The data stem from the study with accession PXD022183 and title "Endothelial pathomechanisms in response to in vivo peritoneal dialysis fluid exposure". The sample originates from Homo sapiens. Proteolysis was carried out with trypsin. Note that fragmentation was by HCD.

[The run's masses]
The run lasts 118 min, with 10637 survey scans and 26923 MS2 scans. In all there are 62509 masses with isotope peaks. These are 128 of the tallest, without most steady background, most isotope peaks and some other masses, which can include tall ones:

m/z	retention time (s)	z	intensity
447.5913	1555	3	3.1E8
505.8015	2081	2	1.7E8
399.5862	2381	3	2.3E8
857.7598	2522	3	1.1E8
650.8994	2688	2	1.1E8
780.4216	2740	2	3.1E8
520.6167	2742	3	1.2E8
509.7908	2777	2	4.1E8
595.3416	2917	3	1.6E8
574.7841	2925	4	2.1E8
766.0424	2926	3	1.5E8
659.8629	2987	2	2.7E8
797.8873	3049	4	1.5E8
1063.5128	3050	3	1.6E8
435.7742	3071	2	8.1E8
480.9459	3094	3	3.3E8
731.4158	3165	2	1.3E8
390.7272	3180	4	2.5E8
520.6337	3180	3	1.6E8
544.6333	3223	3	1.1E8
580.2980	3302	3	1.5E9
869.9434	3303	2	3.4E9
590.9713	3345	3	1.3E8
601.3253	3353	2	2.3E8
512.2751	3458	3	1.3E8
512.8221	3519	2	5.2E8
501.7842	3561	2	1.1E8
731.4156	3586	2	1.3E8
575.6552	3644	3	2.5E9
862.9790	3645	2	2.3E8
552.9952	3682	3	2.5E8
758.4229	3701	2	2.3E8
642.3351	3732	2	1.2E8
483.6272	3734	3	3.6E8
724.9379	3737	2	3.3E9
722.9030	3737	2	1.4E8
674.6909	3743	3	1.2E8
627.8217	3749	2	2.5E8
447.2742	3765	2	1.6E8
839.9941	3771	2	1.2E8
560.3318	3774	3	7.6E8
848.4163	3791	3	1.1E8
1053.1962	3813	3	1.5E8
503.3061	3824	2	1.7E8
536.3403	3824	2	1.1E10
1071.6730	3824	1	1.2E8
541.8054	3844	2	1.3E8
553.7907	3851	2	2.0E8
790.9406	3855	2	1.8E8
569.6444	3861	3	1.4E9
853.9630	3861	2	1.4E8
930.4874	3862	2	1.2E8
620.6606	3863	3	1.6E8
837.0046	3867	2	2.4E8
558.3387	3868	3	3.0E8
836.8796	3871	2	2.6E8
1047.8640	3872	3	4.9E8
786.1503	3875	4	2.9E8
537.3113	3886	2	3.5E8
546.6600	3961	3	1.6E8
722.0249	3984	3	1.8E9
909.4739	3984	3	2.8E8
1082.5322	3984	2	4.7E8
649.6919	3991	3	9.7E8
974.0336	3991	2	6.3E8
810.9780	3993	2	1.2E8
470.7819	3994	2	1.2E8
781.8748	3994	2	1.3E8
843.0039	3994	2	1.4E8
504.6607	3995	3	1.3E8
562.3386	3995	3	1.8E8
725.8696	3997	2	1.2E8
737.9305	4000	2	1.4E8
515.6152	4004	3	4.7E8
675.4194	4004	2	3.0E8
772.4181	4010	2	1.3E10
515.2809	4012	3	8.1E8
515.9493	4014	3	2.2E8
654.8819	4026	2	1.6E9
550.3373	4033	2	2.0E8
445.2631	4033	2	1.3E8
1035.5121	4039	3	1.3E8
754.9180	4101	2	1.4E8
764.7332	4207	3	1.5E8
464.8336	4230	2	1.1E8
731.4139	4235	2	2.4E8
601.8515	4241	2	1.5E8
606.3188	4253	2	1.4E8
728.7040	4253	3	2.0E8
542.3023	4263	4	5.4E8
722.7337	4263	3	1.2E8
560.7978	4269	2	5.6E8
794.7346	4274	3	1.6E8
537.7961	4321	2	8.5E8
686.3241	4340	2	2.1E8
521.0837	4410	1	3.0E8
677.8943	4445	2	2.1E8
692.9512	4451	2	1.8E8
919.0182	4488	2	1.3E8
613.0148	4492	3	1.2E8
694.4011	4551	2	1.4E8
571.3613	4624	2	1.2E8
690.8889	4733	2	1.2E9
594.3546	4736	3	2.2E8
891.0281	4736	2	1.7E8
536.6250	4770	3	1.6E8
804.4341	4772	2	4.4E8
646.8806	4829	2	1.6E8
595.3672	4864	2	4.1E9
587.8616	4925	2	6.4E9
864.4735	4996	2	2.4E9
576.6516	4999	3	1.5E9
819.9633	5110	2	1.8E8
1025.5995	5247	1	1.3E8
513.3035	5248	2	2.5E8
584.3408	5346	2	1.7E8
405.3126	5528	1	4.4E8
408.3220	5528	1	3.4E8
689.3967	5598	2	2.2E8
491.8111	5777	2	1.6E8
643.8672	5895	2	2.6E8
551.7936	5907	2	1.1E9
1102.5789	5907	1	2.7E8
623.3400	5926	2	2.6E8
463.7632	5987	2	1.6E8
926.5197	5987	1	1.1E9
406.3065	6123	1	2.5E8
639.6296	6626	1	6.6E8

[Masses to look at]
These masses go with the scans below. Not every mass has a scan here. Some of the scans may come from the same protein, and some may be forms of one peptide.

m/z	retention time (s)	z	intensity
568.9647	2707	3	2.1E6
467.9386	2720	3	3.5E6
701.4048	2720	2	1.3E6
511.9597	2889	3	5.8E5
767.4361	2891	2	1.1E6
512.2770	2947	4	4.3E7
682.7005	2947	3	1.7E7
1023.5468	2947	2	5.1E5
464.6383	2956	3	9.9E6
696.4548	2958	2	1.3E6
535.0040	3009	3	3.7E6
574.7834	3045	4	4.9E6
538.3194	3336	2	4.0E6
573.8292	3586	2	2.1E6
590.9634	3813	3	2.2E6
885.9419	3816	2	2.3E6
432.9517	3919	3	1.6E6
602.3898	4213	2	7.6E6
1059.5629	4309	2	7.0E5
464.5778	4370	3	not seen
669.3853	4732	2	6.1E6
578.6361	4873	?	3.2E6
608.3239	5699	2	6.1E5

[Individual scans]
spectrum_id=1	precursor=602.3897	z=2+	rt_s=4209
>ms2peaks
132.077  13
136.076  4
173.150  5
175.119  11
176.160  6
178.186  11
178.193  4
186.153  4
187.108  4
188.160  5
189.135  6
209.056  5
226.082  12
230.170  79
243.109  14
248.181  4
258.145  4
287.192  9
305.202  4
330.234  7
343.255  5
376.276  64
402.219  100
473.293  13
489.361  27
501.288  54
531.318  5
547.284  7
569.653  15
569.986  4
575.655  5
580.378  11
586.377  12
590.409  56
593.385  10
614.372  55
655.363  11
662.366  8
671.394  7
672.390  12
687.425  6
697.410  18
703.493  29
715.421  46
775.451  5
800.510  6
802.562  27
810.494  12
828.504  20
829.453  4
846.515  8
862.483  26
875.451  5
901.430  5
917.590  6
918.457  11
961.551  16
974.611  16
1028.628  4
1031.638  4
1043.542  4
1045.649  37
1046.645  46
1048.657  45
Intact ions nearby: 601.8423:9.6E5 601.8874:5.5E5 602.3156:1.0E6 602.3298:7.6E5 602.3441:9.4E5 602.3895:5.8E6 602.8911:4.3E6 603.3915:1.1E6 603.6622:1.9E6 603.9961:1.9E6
Shortlist: {"[TMT6plex]-GDVITIK[TMT6plex]": "almost certain, 99%"}
Source protein: Fatty acid-binding protein, adipocyte (FABP4, P15090) (or a close relative)
Marked peaks: 230.170 (tag ion), 287.192 (b1), 376.276 (y1), 402.219 (b2), 473.293 (a3), 489.361 (y2), 501.288 (b3), 586.377 (a4), 590.409 (y3), 593.385 (parent-18^2), 614.372 (b4), 687.425 (a5), 697.410 (b5-18), 703.493 (y4), 715.421 (b5), 800.510 (a6), 802.562 (y5), 810.494 (b6-18), 828.504 (b6), 917.590 (y6)

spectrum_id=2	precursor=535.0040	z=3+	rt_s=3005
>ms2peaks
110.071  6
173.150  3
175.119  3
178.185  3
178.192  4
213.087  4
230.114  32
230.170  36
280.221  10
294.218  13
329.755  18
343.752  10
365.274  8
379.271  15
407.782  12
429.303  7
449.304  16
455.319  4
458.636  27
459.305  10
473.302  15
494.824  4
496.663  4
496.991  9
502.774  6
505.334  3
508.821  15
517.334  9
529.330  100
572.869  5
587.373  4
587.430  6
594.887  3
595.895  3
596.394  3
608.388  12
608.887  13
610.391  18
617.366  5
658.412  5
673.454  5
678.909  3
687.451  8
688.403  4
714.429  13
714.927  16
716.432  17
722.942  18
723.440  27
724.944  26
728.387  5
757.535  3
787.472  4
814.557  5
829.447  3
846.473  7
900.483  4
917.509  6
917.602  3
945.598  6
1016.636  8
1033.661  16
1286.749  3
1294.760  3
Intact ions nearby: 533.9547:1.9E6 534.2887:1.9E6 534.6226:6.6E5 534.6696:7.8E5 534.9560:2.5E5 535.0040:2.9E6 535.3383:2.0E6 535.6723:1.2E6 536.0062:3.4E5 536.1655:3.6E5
Shortlist: {"[TMT6plex]-K[TMT6plex]VAGMAK[TMT6plex]PN": "almost certain, 99%"}
Source protein: Fatty acid-binding protein, adipocyte (FABP4, P15090)
Marked peaks: 213.087 (y2-17), 230.114 (y2), 230.170 (tag ion), 294.218 (b1^2), 343.752 (b2^2), 379.271 (b3^2), 407.782 (b4^2), 429.303 (int AK[TMT6plex]), 455.319 (int K[TMT6plex]P), 473.302 (b5^2), 508.821 (b6^2), 529.330 (parent-17^3), 587.373 (y3), 587.430 (b1), 617.366 (int GMAK[TMT6plex]), 658.412 (y4), 687.451 (b7^2), 757.535 (b3), 814.557 (b4), 829.447 (y6-17), 846.473 (y6), 900.483 (y7-17), 917.509 (y7), 917.602 (a5), 945.598 (b5), 1016.636 (b6)

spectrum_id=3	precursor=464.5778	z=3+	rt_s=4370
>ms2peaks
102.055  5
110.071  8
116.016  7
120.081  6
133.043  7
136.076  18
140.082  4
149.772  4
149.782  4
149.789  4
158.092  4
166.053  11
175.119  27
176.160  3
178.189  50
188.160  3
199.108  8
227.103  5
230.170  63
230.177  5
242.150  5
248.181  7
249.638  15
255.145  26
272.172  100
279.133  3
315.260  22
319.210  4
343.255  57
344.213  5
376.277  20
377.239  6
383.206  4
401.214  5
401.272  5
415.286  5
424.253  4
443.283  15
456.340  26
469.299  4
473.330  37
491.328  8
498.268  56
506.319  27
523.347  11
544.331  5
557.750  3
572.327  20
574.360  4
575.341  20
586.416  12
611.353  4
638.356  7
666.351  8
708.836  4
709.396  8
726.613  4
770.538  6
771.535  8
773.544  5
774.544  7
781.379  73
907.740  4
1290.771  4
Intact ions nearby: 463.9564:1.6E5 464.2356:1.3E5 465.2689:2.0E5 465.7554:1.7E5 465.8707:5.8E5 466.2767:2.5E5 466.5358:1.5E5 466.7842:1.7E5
Shortlist: {"[TMT6plex]-LYC[Carbamidomethyl]DLPEPR": "almost certain, 99%"}
Source protein: Serotransferrin (TF, P02787)
Marked peaks: 102.055 (imm E), 133.043 (imm C(cam)), 136.076 (imm Y), 158.092 (y1-17), 175.119 (y1), 199.108 (int PE-28), 227.103 (int PE), 230.170 (tag ion), 249.638 (y4^2), 255.145 (y2-17), 272.172 (y2), 315.260 (a1), 343.255 (b1), 383.206 (y3-18), 401.214 (y3), 498.268 (y4), 506.319 (b2), 611.353 (y5), 638.356 (a3), 666.351 (b3), 781.379 (b4)

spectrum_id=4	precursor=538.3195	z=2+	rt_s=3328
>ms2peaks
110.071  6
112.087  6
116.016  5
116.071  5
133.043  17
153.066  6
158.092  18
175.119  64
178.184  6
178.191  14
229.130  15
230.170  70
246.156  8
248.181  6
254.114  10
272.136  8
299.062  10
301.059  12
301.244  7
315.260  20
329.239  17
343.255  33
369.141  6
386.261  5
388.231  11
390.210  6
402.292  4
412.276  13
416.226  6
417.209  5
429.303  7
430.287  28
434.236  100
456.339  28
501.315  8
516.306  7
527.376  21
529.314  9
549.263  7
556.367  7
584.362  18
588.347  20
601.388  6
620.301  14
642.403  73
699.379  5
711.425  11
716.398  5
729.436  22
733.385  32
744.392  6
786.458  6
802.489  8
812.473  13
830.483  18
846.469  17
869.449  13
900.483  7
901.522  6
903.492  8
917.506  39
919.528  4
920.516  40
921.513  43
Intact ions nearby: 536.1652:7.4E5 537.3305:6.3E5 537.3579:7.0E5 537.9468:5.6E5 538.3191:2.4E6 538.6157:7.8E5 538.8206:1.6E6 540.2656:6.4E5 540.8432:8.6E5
Shortlist: {"[TMT6plex]-LLADSTAR": "almost certain, 99%"}
Source protein: Talin-2 (TLN2, Q9Y4G6)
Marked peaks: 112.087 (imm R-17), 158.092 (y1-17), 175.119 (y1), 229.130 (y2-17), 230.170 (tag ion), 246.156 (y2), 315.260 (a1), 343.255 (b1), 416.226 (y4-18), 417.209 (y4-17), 434.236 (y4), 456.339 (b2), 527.376 (b3), 529.314 (parent-18^2), 549.263 (y5), 620.301 (y6), 642.403 (b4), 711.425 (b5-18), 729.436 (b5), 733.385 (y7), 802.489 (a6), 812.473 (b6-18), 830.483 (b6), 901.522 (b7)

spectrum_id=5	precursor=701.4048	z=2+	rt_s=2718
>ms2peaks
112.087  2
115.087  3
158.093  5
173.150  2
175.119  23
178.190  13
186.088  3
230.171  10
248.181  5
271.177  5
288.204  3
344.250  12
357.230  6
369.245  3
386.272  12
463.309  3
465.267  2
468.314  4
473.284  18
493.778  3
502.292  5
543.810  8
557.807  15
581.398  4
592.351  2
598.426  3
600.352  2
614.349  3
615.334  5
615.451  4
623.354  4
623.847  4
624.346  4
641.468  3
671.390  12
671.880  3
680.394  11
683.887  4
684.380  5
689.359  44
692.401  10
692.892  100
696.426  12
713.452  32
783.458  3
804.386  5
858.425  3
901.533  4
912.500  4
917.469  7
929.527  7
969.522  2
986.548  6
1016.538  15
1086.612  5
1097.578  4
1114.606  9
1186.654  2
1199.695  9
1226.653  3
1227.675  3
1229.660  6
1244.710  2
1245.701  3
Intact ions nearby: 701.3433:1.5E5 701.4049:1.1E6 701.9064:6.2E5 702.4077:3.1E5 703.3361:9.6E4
Shortlist: {"[TMT6plex]-RVLDSEGQLR": "almost certain, 99%"}
Source protein: EMILIN-1 (EMILIN1, Q9Y6C2)
Marked peaks: 112.087 (imm R-17), 158.093 (y1-17), 175.119 (y1), 186.088 (int GQ), 230.171 (tag ion), 271.177 (y2-17), 288.204 (y2), 386.272 (b1), 465.267 (b6^2), 468.314 (b2-17), 473.284 (y4), 493.778 (b7^2), 557.807 (b8^2), 581.398 (b3-17), 598.426 (b3), 614.349 (b9^2), 689.359 (y6), 692.401 (parent-18^2), 692.892 (parent-17^2), 696.426 (b4-17), 713.452 (b4), 783.458 (b5-17), 804.386 (y7), 901.533 (a6), 912.500 (b6-17), 917.469 (y8), 929.527 (b6), 969.522 (b7-17), 986.548 (b7), 1016.538 (y9), 1086.612 (a8), 1097.578 (b8-17), 1114.606 (b8)

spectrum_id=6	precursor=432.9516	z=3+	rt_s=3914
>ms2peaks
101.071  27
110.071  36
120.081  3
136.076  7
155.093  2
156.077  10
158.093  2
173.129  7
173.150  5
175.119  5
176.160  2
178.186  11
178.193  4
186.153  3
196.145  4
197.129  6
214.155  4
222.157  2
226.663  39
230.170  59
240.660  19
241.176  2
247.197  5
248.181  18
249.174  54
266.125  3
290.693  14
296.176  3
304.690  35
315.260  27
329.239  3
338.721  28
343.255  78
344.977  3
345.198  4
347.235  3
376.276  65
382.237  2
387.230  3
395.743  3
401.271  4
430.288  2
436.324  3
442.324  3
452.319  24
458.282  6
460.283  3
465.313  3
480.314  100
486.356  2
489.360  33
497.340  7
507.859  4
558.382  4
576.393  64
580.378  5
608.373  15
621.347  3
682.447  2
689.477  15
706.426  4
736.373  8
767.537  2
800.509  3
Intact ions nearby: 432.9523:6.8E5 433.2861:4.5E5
Shortlist: {"[TMT6plex]-LHQLSLK[TMT6plex]": "highly likely, 95%"}
Source protein: EMILIN-1 (EMILIN1, Q9Y6C2) (or a close relative)
Marked peaks: 101.071 (imm Q), 110.071 (imm H), 230.170 (tag ion), 240.660 (b2^2), 266.125 (int HQ), 296.176 (b3-17^2), 304.690 (b3^2), 315.260 (a1), 343.255 (b1), 376.276 (y1), 395.743 (b5-18^2), 452.319 (a2), 480.314 (b2), 489.360 (y2), 558.382 (y3-18), 576.393 (y3), 580.378 (a3), 608.373 (b3), 689.477 (y4), 800.509 (y5-17)

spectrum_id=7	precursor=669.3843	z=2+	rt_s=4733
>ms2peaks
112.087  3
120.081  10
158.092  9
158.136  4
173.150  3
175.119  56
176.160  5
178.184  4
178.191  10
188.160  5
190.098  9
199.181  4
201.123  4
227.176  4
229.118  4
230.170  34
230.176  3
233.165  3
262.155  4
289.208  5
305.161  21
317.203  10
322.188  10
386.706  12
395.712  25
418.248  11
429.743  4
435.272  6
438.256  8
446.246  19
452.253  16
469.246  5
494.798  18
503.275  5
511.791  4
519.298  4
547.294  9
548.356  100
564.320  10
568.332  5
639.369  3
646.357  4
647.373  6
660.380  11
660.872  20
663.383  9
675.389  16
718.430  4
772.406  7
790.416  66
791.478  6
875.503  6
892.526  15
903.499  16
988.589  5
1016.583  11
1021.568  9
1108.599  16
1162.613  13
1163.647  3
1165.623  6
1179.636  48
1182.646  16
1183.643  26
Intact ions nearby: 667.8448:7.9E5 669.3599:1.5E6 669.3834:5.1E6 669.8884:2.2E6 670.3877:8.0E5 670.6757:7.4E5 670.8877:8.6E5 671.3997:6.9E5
Shortlist: {"SETK[TMT6plex]DLLFR": "highly likely, 95%"}
Source protein: Serotransferrin (TF, P02787)
Marked peaks: 112.087 (imm R-17), 120.081 (imm F), 158.092 (y1-17), 175.119 (y1), 199.181 (int LL-28), 201.123 (int DL-28), 227.176 (int LL), 229.118 (int DL), 230.170 (tag ion), 305.161 (y2-17), 322.188 (y2), 386.706 (b5-18^2), 395.712 (b5^2), 418.248 (y3-17), 435.272 (y3), 452.253 (b6^2), 548.356 (y4), 646.357 (y5-17), 660.380 (parent-18^2), 660.872 (parent-17^2), 663.383 (y5), 675.389 (b4), 772.406 (b5-18), 790.416 (b5), 875.503 (a6), 903.499 (b6), 988.589 (a7), 1016.583 (b7), 1163.647 (b8)

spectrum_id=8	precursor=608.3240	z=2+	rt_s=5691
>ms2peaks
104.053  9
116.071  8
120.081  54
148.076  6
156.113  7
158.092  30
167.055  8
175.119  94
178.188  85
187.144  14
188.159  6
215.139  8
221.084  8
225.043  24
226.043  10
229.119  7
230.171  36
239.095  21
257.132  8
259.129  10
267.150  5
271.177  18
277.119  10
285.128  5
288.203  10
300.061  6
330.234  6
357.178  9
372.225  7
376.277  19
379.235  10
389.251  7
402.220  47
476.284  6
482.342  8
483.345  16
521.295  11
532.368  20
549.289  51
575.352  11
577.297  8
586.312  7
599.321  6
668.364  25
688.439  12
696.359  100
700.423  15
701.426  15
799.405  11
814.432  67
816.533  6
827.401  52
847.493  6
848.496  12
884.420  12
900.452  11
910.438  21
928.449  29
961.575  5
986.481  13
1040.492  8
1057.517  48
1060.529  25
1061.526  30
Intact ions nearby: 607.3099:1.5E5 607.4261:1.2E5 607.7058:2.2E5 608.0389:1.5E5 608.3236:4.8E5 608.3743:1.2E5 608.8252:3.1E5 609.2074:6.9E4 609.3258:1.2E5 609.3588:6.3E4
Shortlist: {"[TMT6plex]-GDFFMTLR": "almost certain, 99%"}
Source protein: Vacuolar protein sorting-associated protein 16 homolog (VPS16, Q9H269)
Marked peaks: 104.053 (imm M), 120.081 (imm F), 158.092 (y1-17), 175.119 (y1), 187.144 (int TL-28), 215.139 (int TL), 230.171 (tag ion), 271.177 (y2-17), 288.203 (y2), 372.225 (y3-17), 389.251 (y3), 402.220 (b2), 521.295 (a3), 549.289 (b3), 599.321 (parent-18^2), 668.364 (a4), 696.359 (b4), 799.405 (a5), 814.432 (y6), 827.401 (b5), 900.452 (a6), 910.438 (b6-18), 928.449 (b6)

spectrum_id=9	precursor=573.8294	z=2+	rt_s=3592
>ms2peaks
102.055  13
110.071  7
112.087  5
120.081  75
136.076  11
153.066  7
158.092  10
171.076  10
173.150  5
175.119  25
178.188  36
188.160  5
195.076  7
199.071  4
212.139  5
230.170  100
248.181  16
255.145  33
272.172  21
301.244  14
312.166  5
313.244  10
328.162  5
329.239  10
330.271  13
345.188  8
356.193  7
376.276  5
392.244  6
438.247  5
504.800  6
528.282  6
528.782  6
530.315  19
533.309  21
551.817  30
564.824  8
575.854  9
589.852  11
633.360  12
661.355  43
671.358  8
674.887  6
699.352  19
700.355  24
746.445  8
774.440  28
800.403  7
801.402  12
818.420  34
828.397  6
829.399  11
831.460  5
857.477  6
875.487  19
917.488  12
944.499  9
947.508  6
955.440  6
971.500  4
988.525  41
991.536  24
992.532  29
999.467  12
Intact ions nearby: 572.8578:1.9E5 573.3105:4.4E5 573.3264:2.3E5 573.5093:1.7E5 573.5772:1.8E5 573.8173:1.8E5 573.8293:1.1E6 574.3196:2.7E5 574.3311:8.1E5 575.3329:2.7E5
Shortlist: {"[TMT6plex]-VGGSMLTPR": "almost certain, 99%"}
Source protein: Receptor-type tyrosine-protein phosphatase F (PTPRF, P10586)
Marked peaks: 112.087 (imm R-17), 158.092 (y1-17), 175.119 (y1), 230.170 (tag ion), 255.145 (y2-17), 272.172 (y2), 301.244 (a1), 329.239 (b1), 356.193 (y3-17), 530.315 (b4), 564.824 (parent-18^2), 633.360 (a5), 661.355 (b5), 746.445 (a6), 774.440 (b6), 800.403 (y8-18), 818.420 (y8), 857.477 (b7-18), 875.487 (b7)

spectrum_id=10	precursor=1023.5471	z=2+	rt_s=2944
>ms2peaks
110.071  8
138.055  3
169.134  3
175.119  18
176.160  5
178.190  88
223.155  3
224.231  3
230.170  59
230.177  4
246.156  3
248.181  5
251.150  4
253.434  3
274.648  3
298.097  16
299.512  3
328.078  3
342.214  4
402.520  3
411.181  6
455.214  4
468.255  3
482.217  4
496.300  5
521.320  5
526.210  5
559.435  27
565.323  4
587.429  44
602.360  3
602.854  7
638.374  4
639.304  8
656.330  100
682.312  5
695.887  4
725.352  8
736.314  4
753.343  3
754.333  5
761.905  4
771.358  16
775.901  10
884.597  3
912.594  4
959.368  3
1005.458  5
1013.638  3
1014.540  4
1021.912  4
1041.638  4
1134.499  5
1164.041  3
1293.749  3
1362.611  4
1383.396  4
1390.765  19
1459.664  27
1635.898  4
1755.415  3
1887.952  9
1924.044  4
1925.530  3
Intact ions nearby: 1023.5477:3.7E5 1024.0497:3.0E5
Shortlist: {"[TMT6plex]-K[TMT6plex]PVEEYAN[Deamidated]C[Carbamidomethyl]HLAR": "almost certain, 99%"}
Source protein: Serotransferrin (TF, P02787)
Marked peaks: 110.071 (imm H), 175.119 (y1), 223.155 (int HL-28), 230.170 (tag ion), 246.156 (y2), 251.150 (int HL), 298.097 (int C[Carbamidomethyl]H), 342.214 (y3-17), 411.181 (int C[Carbamidomethyl]HL), 455.214 (int PVEE), 482.217 (int C[Carbamidomethyl]HLA), 496.300 (y4), 526.210 (int N[Deamidated]C[Carbamidomethyl]HL), 559.435 (a1), 587.429 (b1), 602.854 (b6^2), 638.374 (b7^2), 639.304 (y5-17), 656.330 (y5), 695.887 (b8^2), 754.333 (y6-17), 771.358 (y6), 775.901 (b9^2), 884.597 (a4), 912.594 (b4), 1005.458 (y8), 1013.638 (a5), 1014.540 (parent-18^2), 1041.638 (b5), 1134.499 (y9), 1362.611 (y11), 1390.765 (b8), 1459.664 (y12)

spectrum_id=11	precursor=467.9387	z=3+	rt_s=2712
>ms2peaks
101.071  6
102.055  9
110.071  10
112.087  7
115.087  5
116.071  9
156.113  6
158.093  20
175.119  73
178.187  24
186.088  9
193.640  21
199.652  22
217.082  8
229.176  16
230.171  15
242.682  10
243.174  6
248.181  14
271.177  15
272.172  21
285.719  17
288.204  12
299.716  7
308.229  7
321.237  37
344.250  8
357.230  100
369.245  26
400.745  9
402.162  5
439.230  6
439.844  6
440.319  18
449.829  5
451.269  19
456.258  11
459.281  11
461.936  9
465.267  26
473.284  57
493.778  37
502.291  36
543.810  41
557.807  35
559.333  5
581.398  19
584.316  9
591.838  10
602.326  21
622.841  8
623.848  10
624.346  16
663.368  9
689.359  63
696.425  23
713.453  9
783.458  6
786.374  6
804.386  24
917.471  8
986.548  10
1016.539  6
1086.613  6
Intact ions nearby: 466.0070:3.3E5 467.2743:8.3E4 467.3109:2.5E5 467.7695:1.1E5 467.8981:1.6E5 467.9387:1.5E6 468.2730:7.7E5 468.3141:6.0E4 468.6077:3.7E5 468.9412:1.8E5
Same neutral mass as scan 5, in a different charge state and at about the same time. Shared peaks include that scan's b8^2, y1, y2, y4, y6, y7, y8 and y9.
Shortlist: {"[TMT6plex]-RVLDSEGQLR": "almost certain, 99%"}
Source protein: EMILIN-1 (EMILIN1, Q9Y6C2)
Marked peaks: 101.071 (imm Q), 102.055 (imm E), 112.087 (imm R-17), 158.093 (y1-17), 175.119 (y1), 186.088 (int GQ), 193.640 (b1^2), 217.082 (int SE), 230.171 (tag ion), 243.174 (b2^2), 271.177 (y2-17), 288.204 (y2), 299.716 (b3^2), 357.230 (b4^2), 400.745 (b5^2), 402.162 (int SEGQ), 456.258 (y4-17), 461.936 (parent-18^3), 465.267 (b6^2), 473.284 (y4), 493.778 (b7^2), 557.807 (b8^2), 581.398 (b3-17), 584.316 (y5-18), 602.326 (y5), 689.359 (y6), 696.425 (b4-17), 713.453 (b4), 783.458 (b5-17), 786.374 (y7-18), 804.386 (y7), 917.471 (y8), 986.548 (b7), 1016.539 (y9)

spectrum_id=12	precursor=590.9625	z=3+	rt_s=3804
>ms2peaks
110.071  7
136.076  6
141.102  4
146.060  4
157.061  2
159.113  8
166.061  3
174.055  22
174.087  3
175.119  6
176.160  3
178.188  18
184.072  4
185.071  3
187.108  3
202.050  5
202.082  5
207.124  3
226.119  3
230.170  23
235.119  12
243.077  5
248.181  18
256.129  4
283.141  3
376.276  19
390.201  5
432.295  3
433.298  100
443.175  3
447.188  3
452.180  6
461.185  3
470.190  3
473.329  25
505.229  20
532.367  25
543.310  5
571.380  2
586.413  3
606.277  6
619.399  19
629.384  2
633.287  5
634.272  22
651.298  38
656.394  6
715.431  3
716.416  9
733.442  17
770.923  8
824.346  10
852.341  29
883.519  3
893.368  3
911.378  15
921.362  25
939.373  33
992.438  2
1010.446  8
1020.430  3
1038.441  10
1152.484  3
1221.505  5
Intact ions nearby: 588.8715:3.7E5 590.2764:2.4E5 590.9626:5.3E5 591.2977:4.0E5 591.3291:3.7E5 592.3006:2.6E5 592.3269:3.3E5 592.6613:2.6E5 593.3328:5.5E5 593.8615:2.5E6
Shortlist: {"[TMT6plex]-C[Carbamidomethyl]DEW[Dioxidation]SVNSVGK[TMT6plex]": "highly likely, 90%"}
Source protein: Serotransferrin (TF, P02787)
Marked peaks: 159.113 (int SV-28), 174.087 (int NS-28), 184.072 (int NS-18), 187.108 (int SV), 202.082 (int NS), 230.170 (tag ion), 376.276 (y1), 390.201 (b1), 433.298 (y2), 505.229 (b2), 532.367 (y3), 606.277 (a3), 619.399 (y4), 634.272 (b3), 715.431 (y5-18), 716.416 (y5-17), 733.442 (y5), 824.346 (a4), 852.341 (b4), 911.378 (a5), 921.362 (b5-18), 939.373 (b5), 1010.446 (a6), 1020.430 (b6-18), 1038.441 (b6), 1152.484 (b7), 1221.505 (b8-18)

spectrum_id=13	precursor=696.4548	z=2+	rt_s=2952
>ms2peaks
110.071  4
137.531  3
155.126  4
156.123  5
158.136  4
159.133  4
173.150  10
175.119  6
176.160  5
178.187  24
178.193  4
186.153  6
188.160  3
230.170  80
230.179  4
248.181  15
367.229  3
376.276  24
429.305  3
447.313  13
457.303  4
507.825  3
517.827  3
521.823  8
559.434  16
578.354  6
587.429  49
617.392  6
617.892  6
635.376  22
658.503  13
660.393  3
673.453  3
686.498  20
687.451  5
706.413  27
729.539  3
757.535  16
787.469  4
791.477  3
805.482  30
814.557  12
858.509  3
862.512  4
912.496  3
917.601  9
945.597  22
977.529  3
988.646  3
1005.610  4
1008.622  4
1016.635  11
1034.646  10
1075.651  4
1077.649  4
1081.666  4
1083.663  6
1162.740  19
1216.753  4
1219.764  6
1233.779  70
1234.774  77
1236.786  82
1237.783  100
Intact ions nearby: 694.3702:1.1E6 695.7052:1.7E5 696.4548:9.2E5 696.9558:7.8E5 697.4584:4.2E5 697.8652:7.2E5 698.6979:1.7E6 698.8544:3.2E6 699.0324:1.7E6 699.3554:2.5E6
Relative to scan 2, the neutral mass is about 211.10 Da lighter. Shared peaks include that scan's b1, b3, b4, b5 and b6. Shifted by that mass: scan 2's y3 to 376.276 (y1 here), y4 to 447.313 (y2 here), y6 to 635.376 (y4 here), y7 to 706.413 (y5 here).
Shortlist: {"[TMT6plex]-K[TMT6plex]VAGMAK[TMT6plex]": "almost certain, 99%"}
Source protein: Fatty acid-binding protein, adipocyte (FABP4, P15090)
Marked peaks: 230.170 (tag ion), 376.276 (y1), 429.305 (y2-18), 447.313 (y2), 559.434 (a1), 578.354 (y3), 587.429 (b1), 635.376 (y4), 658.503 (a2), 686.498 (b2), 687.451 (parent-18^2), 706.413 (y5), 729.539 (a3), 757.535 (b3), 805.482 (y6), 814.557 (b4), 917.601 (a5), 945.597 (b5), 988.646 (a6), 1016.635 (b6)

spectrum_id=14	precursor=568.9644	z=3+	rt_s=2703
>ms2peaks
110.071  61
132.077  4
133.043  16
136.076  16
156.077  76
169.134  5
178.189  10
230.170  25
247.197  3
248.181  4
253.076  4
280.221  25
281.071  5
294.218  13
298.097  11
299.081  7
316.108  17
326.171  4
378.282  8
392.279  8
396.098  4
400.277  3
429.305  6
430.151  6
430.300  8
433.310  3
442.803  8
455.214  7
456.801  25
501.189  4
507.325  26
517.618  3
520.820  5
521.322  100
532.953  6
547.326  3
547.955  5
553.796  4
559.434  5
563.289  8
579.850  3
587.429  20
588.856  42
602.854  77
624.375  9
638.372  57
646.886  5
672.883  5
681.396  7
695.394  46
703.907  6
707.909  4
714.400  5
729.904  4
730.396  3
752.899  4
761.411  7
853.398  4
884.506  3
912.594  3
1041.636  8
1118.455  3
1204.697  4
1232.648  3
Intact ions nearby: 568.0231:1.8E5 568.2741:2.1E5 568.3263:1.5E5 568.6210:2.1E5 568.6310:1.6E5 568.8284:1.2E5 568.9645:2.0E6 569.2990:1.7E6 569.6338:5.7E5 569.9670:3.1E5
Against scan 10, this peptide measures about 341.21 Da lighter. Recurring here: that scan's b1, b4, b5, b6^2 and b7^2. Shifted by that mass: that scan's y6 to 430.151 (y3 here), y12 to 1118.455 (y9 here).
Shortlist: {"[TMT6plex]-K[TMT6plex]PVEEYANC[Carbamidomethyl]H": "almost certain, 99%"}
Source protein: Serotransferrin (TF, P02787)
Marked peaks: 110.071 (imm H), 133.043 (imm C(cam)), 136.076 (imm Y), 156.077 (y1), 230.170 (tag ion), 294.218 (b1^2), 298.097 (y2-18), 316.108 (y2), 326.171 (int PVE), 392.279 (b3^2), 430.151 (y3), 455.214 (int PVEE), 456.801 (b4^2), 501.189 (y4), 521.322 (b5^2), 559.434 (a1), 563.289 (parent-17^3), 587.429 (b1), 602.854 (b6^2), 638.372 (b7^2), 695.394 (b8^2), 912.594 (b4), 1041.636 (b5), 1118.455 (y9), 1204.697 (b6)

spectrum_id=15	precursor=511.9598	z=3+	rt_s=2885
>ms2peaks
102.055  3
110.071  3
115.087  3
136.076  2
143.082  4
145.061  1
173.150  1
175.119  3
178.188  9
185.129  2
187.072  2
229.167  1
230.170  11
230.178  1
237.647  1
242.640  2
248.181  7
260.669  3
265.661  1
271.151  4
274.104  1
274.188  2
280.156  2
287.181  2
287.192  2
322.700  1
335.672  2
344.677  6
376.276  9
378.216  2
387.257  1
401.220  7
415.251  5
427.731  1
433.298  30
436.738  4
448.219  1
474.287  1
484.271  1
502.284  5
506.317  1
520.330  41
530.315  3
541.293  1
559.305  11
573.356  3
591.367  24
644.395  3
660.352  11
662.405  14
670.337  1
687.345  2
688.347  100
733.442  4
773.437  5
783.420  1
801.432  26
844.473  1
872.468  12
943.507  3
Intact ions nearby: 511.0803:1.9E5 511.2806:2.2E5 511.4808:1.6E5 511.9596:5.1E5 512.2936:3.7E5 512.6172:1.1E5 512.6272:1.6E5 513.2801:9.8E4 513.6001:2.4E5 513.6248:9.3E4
Shortlist: {"[TMT6plex]-GQSGELAAASGK[TMT6plex]": "almost certain, 99%"}
Source protein: Talin-2 (TLN2, Q9Y4G6)
Marked peaks: 102.055 (imm E), 115.087 (int AA-28), 143.082 (int AA), 145.061 (int SG), 185.129 (int LA), 187.072 (int GE), 230.170 (tag ion), 260.669 (y3^2), 274.104 (int SGE), 287.181 (y4-18^2), 287.192 (b1), 322.700 (y5-18^2), 376.276 (y1), 387.257 (a2), 415.251 (b2), 433.298 (y2), 474.287 (a3), 484.271 (b3-18), 502.284 (b3), 520.330 (y3), 541.293 (b4-18), 559.305 (b4), 573.356 (y4-18), 591.367 (y4), 644.395 (y5-18), 660.352 (a5), 662.405 (y5), 670.337 (b5-18), 688.347 (b5), 733.442 (y6), 773.437 (a6), 783.420 (b6-18), 801.432 (b6), 844.473 (a7), 872.468 (b7), 943.507 (b8)

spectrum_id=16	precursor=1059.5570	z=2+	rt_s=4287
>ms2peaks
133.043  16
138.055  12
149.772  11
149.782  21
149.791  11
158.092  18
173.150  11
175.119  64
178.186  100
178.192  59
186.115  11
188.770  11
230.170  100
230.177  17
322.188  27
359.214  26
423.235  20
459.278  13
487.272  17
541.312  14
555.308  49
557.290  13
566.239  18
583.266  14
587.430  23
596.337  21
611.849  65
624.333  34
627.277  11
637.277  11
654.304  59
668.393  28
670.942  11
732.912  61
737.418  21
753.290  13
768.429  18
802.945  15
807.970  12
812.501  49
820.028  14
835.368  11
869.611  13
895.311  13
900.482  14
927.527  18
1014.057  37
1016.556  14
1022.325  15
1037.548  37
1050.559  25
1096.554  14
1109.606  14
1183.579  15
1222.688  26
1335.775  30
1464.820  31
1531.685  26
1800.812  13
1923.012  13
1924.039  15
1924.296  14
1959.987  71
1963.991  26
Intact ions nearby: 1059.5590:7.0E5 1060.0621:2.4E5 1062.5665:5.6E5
Shortlist: {"[TMT6plex]-K[TMT6plex]C[Carbamidomethyl]STSSLLEAC[Carbamidomethyl]TFR": "almost certain, 99%"}
Source protein: Serotransferrin (TF, P02787)
Marked peaks: 133.043 (imm C(cam)), 158.092 (y1-17), 175.119 (y1), 230.170 (tag ion), 322.188 (y2), 423.235 (y3), 566.239 (y4-17), 583.266 (y4), 587.430 (b1), 611.849 (b7^2), 637.277 (y5-17), 654.304 (y5), 668.393 (b8^2), 732.912 (b9^2), 768.429 (b10^2), 1050.559 (parent-18^2), 1096.554 (y9), 1109.606 (b6), 1183.579 (y10), 1222.688 (b7), 1335.775 (b8), 1464.820 (b9), 1531.685 (y13)

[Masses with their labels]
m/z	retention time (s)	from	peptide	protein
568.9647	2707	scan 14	[TMT6plex]-K[TMT6plex]PVEEYANC[Carbamidomethyl]H	TF
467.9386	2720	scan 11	[TMT6plex]-RVLDSEGQLR	EMILIN1
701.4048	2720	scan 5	[TMT6plex]-RVLDSEGQLR	EMILIN1
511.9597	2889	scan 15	[TMT6plex]-GQSGELAAASGK[TMT6plex]	TLN2
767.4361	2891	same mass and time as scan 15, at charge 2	[TMT6plex]-GQSGELAAASGK[TMT6plex]	TLN2
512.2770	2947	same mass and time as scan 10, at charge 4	[TMT6plex]-K[TMT6plex]PVEEYAN[Deamidated]C[Carbamidomethyl]HLAR	TF
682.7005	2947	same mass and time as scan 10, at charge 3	[TMT6plex]-K[TMT6plex]PVEEYAN[Deamidated]C[Carbamidomethyl]HLAR	TF
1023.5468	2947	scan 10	[TMT6plex]-K[TMT6plex]PVEEYAN[Deamidated]C[Carbamidomethyl]HLAR	TF
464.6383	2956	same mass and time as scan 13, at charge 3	[TMT6plex]-K[TMT6plex]VAGMAK[TMT6plex]	FABP4
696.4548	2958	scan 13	[TMT6plex]-K[TMT6plex]VAGMAK[TMT6plex]	FABP4
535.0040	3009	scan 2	[TMT6plex]-K[TMT6plex]VAGMAK[TMT6plex]PN	FABP4
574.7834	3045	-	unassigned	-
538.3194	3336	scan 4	[TMT6plex]-LLADSTAR	TLN2
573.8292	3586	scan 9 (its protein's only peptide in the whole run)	[TMT6plex]-VGGSMLTPR	PTPRF (rests on one peptide)
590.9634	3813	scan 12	[TMT6plex]-C[Carbamidomethyl]DEW[Dioxidation]SVNSVGK[TMT6plex]	TF
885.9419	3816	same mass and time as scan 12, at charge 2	[TMT6plex]-C[Carbamidomethyl]DEW[Dioxidation]SVNSVGK[TMT6plex]	TF
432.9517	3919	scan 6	[TMT6plex]-LHQLSLK[TMT6plex]	EMILIN1 (or a close relative)
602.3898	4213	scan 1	[TMT6plex]-GDVITIK[TMT6plex]	FABP4 (or a close relative)
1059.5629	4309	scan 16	[TMT6plex]-K[TMT6plex]C[Carbamidomethyl]STSSLLEAC[Carbamidomethyl]TFR	TF
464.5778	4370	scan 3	[TMT6plex]-LYC[Carbamidomethyl]DLPEPR	TF
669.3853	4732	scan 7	SETK[TMT6plex]DLLFR	TF
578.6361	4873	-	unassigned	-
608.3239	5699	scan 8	[TMT6plex]-GDFFMTLR	VPS16

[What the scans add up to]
- Scans 1, 2 and 13: 3 peptides of Fatty acid-binding protein, adipocyte (FABP4, P15090). These scans cover residues 32-40 and 47-53 of its 132 residues. 1 of the peptides could also come from a close relative.
- Scans 3, 7, 10, 12, 14 and 16: 6 peptides of Serotransferrin (TF, P02787). These scans cover residues 154-162, 374-384, 588-600, 643-651 and 683-696 of its 698 residues.
- Scans 4 and 15: 2 peptides of Talin-2 (TLN2, Q9Y4G6). These scans cover residues 865-872 and 1264-1275 of its 2542 residues.
- Scans 5, 6 and 11: 2 peptides of EMILIN-1 (EMILIN1, Q9Y6C2). These scans cover residues 503-512 and 804-810 of its 1016 residues. 1 of the peptides could also come from a close relative.